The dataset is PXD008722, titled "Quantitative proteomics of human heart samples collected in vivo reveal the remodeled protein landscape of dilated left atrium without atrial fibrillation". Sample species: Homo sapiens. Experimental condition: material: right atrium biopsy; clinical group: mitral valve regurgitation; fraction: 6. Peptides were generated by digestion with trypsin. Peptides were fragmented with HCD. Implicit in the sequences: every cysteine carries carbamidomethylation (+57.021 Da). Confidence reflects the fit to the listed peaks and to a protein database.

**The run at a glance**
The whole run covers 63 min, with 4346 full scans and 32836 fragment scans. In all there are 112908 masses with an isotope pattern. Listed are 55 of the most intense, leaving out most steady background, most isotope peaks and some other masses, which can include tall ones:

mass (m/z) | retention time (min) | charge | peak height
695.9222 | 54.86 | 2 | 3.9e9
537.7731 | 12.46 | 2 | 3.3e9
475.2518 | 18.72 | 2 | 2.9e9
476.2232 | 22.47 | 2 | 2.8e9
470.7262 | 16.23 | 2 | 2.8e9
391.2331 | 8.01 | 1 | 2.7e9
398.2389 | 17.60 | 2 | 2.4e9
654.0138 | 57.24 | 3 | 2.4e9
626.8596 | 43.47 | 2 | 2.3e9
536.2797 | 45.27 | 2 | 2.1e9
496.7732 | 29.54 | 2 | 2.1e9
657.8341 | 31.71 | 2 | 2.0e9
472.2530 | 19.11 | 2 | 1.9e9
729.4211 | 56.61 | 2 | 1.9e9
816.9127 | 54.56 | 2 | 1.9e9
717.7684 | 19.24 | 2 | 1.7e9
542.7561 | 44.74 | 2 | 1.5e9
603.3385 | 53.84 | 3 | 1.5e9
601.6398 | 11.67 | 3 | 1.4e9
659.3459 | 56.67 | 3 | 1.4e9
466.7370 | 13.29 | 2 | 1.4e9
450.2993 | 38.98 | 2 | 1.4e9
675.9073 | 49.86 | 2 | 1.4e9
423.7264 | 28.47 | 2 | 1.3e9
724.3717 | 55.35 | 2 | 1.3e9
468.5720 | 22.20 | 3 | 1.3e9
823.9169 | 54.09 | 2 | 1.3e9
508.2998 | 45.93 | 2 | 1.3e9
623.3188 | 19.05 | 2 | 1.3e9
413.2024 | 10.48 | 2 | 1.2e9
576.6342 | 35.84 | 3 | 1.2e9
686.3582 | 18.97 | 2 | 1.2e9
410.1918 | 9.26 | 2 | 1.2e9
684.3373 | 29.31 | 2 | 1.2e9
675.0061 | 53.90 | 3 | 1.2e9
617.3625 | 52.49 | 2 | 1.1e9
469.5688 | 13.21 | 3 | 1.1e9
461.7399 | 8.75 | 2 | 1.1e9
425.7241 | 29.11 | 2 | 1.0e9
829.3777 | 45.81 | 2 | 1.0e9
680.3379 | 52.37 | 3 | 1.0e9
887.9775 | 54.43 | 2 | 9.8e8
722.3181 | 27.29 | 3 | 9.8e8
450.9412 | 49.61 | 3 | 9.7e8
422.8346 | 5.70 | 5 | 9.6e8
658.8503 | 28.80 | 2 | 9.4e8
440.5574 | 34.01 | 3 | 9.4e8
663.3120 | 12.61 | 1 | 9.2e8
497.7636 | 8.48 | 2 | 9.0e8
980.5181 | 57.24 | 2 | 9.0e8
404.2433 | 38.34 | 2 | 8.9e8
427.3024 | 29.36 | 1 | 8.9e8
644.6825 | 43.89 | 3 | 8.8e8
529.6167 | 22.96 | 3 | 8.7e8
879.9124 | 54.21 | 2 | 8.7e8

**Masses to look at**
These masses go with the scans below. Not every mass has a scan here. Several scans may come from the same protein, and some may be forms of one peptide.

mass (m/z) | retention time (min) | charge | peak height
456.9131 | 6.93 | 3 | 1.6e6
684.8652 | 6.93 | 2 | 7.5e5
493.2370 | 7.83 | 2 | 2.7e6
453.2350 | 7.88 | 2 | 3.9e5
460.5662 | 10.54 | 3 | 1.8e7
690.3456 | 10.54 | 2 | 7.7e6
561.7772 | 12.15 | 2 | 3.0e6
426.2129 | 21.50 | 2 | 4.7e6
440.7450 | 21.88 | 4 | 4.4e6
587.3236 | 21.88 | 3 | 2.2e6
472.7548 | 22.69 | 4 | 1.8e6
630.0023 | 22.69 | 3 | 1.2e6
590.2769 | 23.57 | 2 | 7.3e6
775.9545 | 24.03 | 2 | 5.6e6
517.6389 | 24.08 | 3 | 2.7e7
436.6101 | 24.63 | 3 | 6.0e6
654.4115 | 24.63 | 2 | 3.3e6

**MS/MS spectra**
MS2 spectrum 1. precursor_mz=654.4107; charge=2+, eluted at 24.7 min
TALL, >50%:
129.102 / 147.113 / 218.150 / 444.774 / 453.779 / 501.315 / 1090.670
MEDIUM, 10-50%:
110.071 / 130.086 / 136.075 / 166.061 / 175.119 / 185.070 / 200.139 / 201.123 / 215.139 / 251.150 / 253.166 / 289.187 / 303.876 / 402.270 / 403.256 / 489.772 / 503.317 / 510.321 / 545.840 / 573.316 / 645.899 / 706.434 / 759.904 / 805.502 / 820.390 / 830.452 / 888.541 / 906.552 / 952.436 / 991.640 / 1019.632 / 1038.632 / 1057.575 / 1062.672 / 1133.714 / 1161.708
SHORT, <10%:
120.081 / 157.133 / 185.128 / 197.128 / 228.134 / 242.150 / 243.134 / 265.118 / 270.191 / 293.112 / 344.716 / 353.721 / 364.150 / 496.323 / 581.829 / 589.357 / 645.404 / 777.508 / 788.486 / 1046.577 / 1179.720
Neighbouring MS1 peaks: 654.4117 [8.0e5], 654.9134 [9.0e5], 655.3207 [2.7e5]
Call: LRHLSVVTLAAK
How sure: almost certain, 99%
Close rivals: none
Source protein: COP9 signalosome complex subunit 7a (COPS7A, Q9UBW8)
Fragment annotation:
110.071	imm. H
129.102	y1-H2O
130.086	y1-NH3
147.113	y1
157.133	internal-LA-CO
185.128	internal-LA
197.128	internal-TL-H2O
200.139	y2-H2O
201.123	y2-NH3
215.139	internal-TL
218.150	y2
251.150	internal-HL
253.166	b2-NH3
270.191	b2
289.187	y3
344.716	b6-H2O++
353.721	b6++
402.270	y4
403.256	b7++
444.774	b8-H2O++
453.779	b8++
501.315	b9-H2O++
503.317	y5
510.321	b9++
545.840	b10++
589.357	b5-H2O
645.404	precursor-H2O++
645.899	precursor-NH3++
706.434	b6
777.508	a7
788.486	y8
805.502	b7
888.541	b8-H2O
906.552	b8
991.640	a9
1019.632	b9
1038.632	y10
1062.672	a10
1090.670	b10
1133.714	a11
1161.708	b11

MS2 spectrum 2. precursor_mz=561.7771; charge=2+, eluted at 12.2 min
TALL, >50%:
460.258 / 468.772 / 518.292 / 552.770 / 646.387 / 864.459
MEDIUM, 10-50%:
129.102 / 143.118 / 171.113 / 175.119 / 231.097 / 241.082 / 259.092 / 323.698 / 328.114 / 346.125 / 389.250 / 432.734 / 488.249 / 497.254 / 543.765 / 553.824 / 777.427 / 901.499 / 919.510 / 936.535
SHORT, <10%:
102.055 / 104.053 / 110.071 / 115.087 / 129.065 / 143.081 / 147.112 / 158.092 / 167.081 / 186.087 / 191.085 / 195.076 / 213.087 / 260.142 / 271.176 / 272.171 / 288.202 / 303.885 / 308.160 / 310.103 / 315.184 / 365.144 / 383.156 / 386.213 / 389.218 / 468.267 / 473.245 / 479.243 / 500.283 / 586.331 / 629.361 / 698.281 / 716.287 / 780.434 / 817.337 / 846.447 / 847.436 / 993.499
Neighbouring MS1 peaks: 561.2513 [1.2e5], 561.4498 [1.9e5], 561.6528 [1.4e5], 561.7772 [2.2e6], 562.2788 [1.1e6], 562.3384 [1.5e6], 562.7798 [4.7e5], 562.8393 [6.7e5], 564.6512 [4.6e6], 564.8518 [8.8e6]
Call: EESMKETLR
How sure: almost certain, 99%
Close rivals: none
Source protein: Dehydrogenase/reductase SDR family member 4 (DHRS4, Q9BTZ2) (or a close relative)
Fragment annotation:
102.055	a1
104.053	imm. M
158.092	y1-NH3
175.119	y1
231.097	a2
241.082	b2-H2O
259.092	b2
260.142	internal-MK
271.176	y2-NH3
288.202	y2
315.184	y5-NH3++
323.698	y5++
328.114	b3-H2O
346.125	b3
389.218	y6++
389.250	y3
432.734	y7++
488.249	y8-H2O++
497.254	y8++
500.283	y4-H2O
518.292	y4
552.770	precursor-H2O++
629.361	y5-NH3
646.387	y5
716.287	b6-H2O
777.427	y6
817.337	b7-H2O
846.447	y7-H2O
847.436	y7-NH3
864.459	y7
993.499	y8

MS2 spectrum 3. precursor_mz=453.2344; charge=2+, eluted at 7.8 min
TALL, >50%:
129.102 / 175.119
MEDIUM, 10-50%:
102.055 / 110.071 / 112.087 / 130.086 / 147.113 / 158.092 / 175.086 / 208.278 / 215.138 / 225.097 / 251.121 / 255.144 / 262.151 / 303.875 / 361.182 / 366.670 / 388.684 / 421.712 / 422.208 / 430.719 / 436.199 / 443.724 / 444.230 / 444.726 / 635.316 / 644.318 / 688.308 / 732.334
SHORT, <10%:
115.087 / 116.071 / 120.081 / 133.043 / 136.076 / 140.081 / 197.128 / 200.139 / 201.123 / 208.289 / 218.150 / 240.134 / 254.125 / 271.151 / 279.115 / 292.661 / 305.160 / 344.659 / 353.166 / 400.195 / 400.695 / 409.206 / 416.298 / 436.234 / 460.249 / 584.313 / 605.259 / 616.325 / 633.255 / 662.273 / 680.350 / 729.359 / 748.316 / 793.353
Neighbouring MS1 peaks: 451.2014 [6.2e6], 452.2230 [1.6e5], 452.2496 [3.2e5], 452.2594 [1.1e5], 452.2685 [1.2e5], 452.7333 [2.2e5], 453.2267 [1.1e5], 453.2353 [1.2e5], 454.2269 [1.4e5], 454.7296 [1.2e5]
Call: NRLMESR
How sure: more likely than not, 80%
Close rivals: none
Source protein: Pleckstrin homology-like domain family B member 1 (PHLDB1, Q86UU1), if the peptide is right
Fragment annotation:
102.055	imm. E
112.087	imm. R-NH3
158.092	y1-NH3
175.119	y1
254.125	b2-NH3
262.151	y2
271.151	b2
444.230	precursor-H2O++
444.726	precursor-NH3++
616.325	a5
635.316	y5
644.318	b5

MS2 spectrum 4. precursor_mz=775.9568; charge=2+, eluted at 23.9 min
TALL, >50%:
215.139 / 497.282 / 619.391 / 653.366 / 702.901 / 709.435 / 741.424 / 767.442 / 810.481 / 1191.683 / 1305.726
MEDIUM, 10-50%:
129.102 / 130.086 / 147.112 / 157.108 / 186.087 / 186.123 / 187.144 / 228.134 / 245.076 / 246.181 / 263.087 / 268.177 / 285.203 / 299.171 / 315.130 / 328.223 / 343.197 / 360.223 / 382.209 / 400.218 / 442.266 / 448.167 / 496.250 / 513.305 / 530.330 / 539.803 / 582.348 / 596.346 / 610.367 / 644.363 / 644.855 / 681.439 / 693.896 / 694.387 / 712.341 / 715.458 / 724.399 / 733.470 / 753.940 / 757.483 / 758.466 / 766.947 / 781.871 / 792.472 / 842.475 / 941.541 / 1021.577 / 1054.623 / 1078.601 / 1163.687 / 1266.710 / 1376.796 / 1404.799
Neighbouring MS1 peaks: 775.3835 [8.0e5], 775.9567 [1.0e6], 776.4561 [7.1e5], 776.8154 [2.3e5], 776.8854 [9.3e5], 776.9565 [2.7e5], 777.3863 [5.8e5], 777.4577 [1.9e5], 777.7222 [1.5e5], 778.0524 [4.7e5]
Call: RKPDIVTPNGLNVK
How sure: almost certain, 99%
Close rivals: none
Source protein: Glycogen [starch] synthase, muscle (GYS1, P13807)
Fragment annotation:
129.102	y1-H2O
130.086	y1-NH3
147.112	y1
228.134	internal-LN
246.181	y2
268.177	b2-NH3
285.203	b2
343.197	y3-NH3
360.223	y3
382.209	internal-PNGL
496.250	internal-PNGLN
497.282	b4
513.305	y5-NH3
530.330	y5
539.803	b10++
596.346	b11++
610.367	b5
644.855	b12-NH3++
653.366	b12++
681.439	a6
693.896	b13-H2O++
694.387	b13-NH3++
702.901	b13++
709.435	b6
724.399	y7-NH3
741.424	y7
766.947	precursor-H2O++
767.442	precursor-NH3++
792.472	b7-H2O
810.481	b7
842.475	y8
941.541	y9
1021.577	b9
1054.623	y10
1078.601	b10
1163.687	a11
1191.683	b11
1266.710	y12
1305.726	b12
1376.796	y13-H2O
1404.799	b13

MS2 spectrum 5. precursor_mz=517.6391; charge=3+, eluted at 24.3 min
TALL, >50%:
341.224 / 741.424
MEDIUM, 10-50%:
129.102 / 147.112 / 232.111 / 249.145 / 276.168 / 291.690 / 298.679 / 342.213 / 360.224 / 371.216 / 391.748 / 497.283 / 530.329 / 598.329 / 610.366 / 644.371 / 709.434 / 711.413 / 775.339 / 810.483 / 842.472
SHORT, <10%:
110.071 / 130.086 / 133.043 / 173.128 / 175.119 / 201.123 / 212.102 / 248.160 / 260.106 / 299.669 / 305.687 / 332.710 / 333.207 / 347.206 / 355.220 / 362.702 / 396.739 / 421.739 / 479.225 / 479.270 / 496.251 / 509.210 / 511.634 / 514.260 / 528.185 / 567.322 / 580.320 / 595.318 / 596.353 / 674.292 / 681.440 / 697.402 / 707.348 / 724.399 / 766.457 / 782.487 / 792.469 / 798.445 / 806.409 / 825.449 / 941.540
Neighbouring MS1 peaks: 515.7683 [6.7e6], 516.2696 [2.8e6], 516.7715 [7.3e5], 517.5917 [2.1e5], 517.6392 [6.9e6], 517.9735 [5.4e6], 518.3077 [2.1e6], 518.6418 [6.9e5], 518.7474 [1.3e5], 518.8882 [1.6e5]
Same neutral mass as scan 4, at another charge and at about the same time. Shared peaks include scan 4's b6, b7, y1, y3, y5, y7, y8 and y9.
Call: RKPDIVTPNGLNVK
How sure: almost certain, 99%
Close rivals: none
Source protein: Glycogen [starch] synthase, muscle (GYS1, P13807)
Fragment annotation:
129.102	y1-H2O
130.086	y1-NH3
147.112	y1
173.128	internal-VT-CO
201.123	internal-VT
212.102	internal-PN
249.145	b4++
305.687	b5++
342.213	y3-H2O
355.220	b6++
360.224	y3
362.702	y7-NH3++
371.216	y7++
396.739	b7-H2O++
421.739	y8++
479.270	b4-H2O
496.251	internal-PNGLN
497.283	b4
511.634	precursor-H2O+++
530.329	y5
595.318	internal-PNGLNV
610.366	b5
644.371	y6
681.440	a6
709.434	b6
724.399	y7-NH3
741.424	y7
782.487	a7
792.469	b7-H2O
810.483	b7
825.449	y8-NH3
842.472	y8
941.540	y9

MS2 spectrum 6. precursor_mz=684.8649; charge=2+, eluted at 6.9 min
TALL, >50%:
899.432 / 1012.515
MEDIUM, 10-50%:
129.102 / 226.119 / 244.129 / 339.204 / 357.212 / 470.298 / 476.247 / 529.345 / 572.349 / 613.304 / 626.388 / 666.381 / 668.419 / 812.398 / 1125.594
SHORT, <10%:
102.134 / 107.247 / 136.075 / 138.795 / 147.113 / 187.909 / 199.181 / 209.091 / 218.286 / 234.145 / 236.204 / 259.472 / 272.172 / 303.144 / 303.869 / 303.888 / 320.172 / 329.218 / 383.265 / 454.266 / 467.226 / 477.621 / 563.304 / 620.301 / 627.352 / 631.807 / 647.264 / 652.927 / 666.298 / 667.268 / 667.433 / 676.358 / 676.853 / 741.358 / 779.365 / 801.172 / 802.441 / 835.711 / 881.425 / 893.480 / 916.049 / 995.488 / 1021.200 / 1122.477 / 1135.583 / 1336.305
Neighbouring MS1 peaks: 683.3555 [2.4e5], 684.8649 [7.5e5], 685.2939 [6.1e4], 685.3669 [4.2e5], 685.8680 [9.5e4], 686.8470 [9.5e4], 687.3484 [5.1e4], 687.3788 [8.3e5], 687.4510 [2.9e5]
Call: DKLISAQHNQSK
How sure: almost certain, 99%
Close rivals: none
Source protein: Spectrin alpha chain, erythrocytic 1 (SPTA1, P02549)
Fragment annotation:
129.102	y1-H2O
147.113	y1
226.119	b2-H2O
234.145	y2
244.129	b2
329.218	a3
339.204	b3-H2O
357.212	b3
470.298	b4
476.247	y4
563.304	y10++
613.304	y5
627.352	y11++
741.358	y6
812.398	y7
881.425	y8-H2O
893.480	b8
899.432	y8
995.488	y9-NH3
1012.515	y9
1125.594	y10
1135.583	b10

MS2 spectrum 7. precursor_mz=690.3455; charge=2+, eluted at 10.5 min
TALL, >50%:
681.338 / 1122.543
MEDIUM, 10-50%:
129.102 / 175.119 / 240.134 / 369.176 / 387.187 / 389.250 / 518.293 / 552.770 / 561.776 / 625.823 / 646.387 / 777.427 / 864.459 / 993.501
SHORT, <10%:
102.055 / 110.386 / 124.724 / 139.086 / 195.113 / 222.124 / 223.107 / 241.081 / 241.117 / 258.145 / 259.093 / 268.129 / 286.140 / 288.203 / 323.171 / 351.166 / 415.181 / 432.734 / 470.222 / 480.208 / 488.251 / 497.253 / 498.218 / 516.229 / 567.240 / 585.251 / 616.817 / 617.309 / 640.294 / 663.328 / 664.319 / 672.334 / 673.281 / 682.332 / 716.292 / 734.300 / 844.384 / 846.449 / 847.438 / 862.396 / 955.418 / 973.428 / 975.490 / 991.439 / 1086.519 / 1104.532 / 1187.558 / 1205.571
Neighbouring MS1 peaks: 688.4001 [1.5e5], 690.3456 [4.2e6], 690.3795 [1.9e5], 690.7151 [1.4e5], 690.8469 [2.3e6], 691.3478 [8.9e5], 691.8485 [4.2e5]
Against scan 2, this peptide measures about 257.14 Da heavier. Shared peaks include scan 2's y3, y4, y5, y6, y7, y7++, y8 and y8++. Shifted by that mass: that scan's b2 to 516.229 (b4 here).
Call: EKEESMKETLR
How sure: almost certain, 99%
Close rivals: none
Source protein: Dehydrogenase/reductase SDR family member 4 (DHRS4, Q9BTZ2) (or a close relative)
Fragment annotation:
102.055	a1
175.119	y1
240.134	b2-H2O
241.081	internal-EE-H2O
241.117	b2-NH3
258.145	b2
259.093	internal-EE
288.203	y2
369.176	b3-H2O
387.187	b3
389.250	y3
432.734	y7++
488.251	y8-H2O++
497.253	y8++
498.218	b4-H2O
516.229	b4
518.293	y4
552.770	y9-H2O++
561.776	y9++
585.251	b5-H2O
616.817	y10-H2O++
617.309	y10-NH3++
625.823	y10++
646.387	y5
681.338	precursor-H2O++
716.292	b6-H2O
734.300	b6
777.427	y6
844.384	b7-H2O
846.449	y7-H2O
847.438	y7-NH3
862.396	b7
864.459	y7
973.428	b8-H2O
975.490	y8-H2O
991.439	b8
993.501	y8
1104.532	y9-H2O
1122.543	y9
1187.558	b10-H2O
1205.571	b10

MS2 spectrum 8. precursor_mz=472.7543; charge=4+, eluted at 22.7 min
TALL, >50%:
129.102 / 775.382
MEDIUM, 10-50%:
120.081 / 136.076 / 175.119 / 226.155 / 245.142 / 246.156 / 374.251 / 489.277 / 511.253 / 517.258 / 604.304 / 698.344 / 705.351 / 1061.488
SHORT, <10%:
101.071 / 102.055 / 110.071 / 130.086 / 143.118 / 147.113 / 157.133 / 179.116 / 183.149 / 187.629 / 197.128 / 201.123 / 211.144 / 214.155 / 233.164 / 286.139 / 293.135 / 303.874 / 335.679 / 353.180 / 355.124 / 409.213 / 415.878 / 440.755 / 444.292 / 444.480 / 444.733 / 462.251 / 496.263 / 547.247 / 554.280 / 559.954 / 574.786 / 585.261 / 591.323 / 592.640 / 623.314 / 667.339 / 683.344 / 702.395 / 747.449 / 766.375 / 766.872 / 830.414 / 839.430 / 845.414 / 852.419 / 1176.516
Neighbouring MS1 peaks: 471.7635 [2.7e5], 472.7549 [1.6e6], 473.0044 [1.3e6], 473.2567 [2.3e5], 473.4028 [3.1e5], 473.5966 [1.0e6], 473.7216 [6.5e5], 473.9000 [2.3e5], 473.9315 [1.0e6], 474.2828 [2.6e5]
Call: LPKPSRDELFTDDKAR
How sure: almost certain, 99%
Close rivals: none
Source protein: Carnitine O-palmitoyltransferase 2, mitochondrial (CPT2, P23786)
Fragment annotation:
102.055	imm. E
120.081	imm. F
175.119	y1
179.116	y3-NH3++
183.149	a2
187.629	y3++
211.144	b2
226.155	internal-PK
245.142	y4++
246.156	y2
353.180	y6++
374.251	y3
444.480	y15++++
444.733	y15++++ isotope
462.251	b8++
489.277	y4
517.258	y13+++
559.954	y14+++
585.261	internal-PSRDE
604.304	y5
683.344	y11++
698.344	internal-PSRDEL
705.351	y6
766.375	y13-H2O++
766.872	y13-NH3++
775.382	y13++
839.430	y14++
852.419	y7

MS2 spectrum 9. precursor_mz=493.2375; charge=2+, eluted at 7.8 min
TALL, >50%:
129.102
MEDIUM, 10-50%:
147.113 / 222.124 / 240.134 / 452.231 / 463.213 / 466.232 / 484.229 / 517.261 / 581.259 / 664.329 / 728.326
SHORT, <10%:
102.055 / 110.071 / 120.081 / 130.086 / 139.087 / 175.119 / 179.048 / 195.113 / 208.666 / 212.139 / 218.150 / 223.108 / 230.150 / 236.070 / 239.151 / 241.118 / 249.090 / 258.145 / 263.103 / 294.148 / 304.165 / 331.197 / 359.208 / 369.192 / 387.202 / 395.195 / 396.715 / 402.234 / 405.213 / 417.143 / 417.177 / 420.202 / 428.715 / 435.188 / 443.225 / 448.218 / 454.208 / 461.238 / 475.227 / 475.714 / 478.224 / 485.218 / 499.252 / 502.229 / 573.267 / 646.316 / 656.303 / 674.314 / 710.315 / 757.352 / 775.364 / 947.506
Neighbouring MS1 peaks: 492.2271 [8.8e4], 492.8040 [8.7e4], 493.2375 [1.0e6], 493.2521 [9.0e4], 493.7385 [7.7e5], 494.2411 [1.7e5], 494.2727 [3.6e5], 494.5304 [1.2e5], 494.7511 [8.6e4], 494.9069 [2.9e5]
Call: EKFDATM[Oxidation]K
How sure: almost certain, 99%
Close rivals: none
Source protein: Carnitine O-palmitoyltransferase 2, mitochondrial (CPT2, P23786)
Fragment annotation:
102.055	a1
120.081	imm. F
129.102	y1-H2O
130.086	y1-NH3
147.113	y1
230.150	a2
240.134	b2-H2O
241.118	b2-NH3
249.090	internal-TM[Oxidation]
258.145	b2
263.103	internal-FD
294.148	y2
331.197	y3-CH4SO
387.202	b3-H2O
395.195	y3
396.715	y7-CH4SO++
402.234	y4-CH4SO
405.213	b3
420.202	y7-NH3++
428.715	y7++
435.188	internal-FDAT
448.218	y4-H2O
461.238	precursor-CH4SO++
466.232	y4
484.229	precursor-H2O++
502.229	b4-H2O
517.261	y5-CH4SO
573.267	b5-H2O
581.259	y5
664.329	y6-CH4SO
674.314	b6-H2O
710.315	y6-H2O
728.326	y6
775.364	b7-CH4SO

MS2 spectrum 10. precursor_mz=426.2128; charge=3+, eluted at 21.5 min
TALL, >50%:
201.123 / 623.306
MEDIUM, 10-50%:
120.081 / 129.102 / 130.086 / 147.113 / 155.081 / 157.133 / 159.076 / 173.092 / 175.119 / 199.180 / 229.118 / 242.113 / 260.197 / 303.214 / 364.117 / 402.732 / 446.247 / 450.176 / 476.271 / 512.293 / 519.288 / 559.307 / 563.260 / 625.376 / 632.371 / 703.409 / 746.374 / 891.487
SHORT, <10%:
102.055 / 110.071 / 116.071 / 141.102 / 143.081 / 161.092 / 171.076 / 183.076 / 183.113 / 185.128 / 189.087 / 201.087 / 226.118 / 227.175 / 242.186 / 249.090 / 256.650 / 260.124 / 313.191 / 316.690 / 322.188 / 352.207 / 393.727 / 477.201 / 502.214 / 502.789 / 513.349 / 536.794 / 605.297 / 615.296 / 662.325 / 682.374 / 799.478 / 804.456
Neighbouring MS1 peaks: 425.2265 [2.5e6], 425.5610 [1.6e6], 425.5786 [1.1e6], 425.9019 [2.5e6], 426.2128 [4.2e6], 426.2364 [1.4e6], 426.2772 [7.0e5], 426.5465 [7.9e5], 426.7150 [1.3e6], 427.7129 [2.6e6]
Call: DKEEIVICDR
How sure: more likely than not, 80%
Close rivals: none
Source protein: Ubiquilin-4 (UBQLN4, Q9NRR5), if the peptide is right
Fragment annotation:
102.055	imm. E
175.119	y1
226.118	b2-H2O
450.176	y3
502.214	b4
563.260	y4
615.296	b5
662.325	y5

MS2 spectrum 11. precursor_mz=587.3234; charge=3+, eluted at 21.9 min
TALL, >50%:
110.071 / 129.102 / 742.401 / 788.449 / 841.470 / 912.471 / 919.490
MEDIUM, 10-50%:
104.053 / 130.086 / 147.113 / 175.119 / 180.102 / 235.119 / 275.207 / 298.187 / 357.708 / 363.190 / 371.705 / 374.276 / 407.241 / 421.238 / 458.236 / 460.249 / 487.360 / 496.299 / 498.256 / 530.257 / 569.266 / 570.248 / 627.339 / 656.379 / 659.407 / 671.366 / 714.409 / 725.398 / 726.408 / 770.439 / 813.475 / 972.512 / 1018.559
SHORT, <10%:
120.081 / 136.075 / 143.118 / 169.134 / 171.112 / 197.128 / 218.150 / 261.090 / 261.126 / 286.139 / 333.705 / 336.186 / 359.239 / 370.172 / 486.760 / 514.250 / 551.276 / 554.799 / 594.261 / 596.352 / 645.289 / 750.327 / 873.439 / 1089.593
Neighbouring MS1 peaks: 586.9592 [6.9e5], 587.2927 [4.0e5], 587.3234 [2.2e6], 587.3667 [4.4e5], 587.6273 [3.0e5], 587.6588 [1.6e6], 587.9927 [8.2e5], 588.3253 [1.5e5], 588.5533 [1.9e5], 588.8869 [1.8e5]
Call: KRPASMAVMEGDLVKK
How sure: almost certain, 99%
Close rivals: none
Source protein: Rho GTPase-activating protein 17 (ARHGAP17, Q68EM7)
Fragment annotation:
104.053	imm. M
129.102	y1-H2O
130.086	y1-NH3
143.118	internal-AV-CO
147.113	y1
171.112	internal-AV
261.090	internal-ME
275.207	y2
286.139	internal-GDL
336.186	b6++
363.190	b7-NH3++
371.705	b7++
374.276	y3
421.238	b8++
460.249	y8++
486.760	b9++
487.360	y4
551.276	b10++
659.407	y6
671.366	b6
714.409	a7
742.401	b7
770.439	y7-H2O
788.449	y7
813.475	a8
841.470	b8
919.490	y8
972.512	b9
1018.559	y9
1089.593	y10

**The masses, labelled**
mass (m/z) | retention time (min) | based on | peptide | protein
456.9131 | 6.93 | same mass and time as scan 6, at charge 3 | DKLISAQHNQSK | SPTA1
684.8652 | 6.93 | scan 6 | DKLISAQHNQSK | SPTA1
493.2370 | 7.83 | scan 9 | EKFDATM[Oxidation]K | CPT2
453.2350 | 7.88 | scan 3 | NRLMESR (uncertain) | PHLDB1, if the peptide is right
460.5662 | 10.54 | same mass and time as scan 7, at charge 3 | EKEESMKETLR | DHRS4 (or a close relative)
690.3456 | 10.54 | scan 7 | EKEESMKETLR | DHRS4 (or a close relative)
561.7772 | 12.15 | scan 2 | EESMKETLR | DHRS4 (or a close relative)
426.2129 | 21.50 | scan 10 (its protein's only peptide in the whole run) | DKEEIVICDR (uncertain) | UBQLN4, if the peptide is right (rests on one peptide)
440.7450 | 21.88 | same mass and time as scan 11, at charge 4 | KRPASMAVMEGDLVKK | ARHGAP17
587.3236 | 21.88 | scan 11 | KRPASMAVMEGDLVKK | ARHGAP17
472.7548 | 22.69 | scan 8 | LPKPSRDELFTDDKAR | CPT2
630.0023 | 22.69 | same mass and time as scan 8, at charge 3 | LPKPSRDELFTDDKAR | CPT2
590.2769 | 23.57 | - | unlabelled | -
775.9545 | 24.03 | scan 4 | RKPDIVTPNGLNVK | GYS1
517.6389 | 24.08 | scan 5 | RKPDIVTPNGLNVK | GYS1
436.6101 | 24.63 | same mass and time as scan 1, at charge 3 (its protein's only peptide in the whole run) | LRHLSVVTLAAK | COPS7A (rests on one peptide)
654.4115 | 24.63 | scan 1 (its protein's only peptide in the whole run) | LRHLSVVTLAAK | COPS7A (rests on one peptide)

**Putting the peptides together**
- Scans 2 and 7: 2 peptides of Dehydrogenase/reductase SDR family member 4 (DHRS4, Q9BTZ2). These scans cover residues 228-238 of its 278 residues. Each could also come from a close relative.
- Scans 8 and 9: 2 peptides of Carnitine O-palmitoyltransferase 2, mitochondrial (CPT2, P23786). These scans cover residues 226-241 and 432-439 of its 658 residues.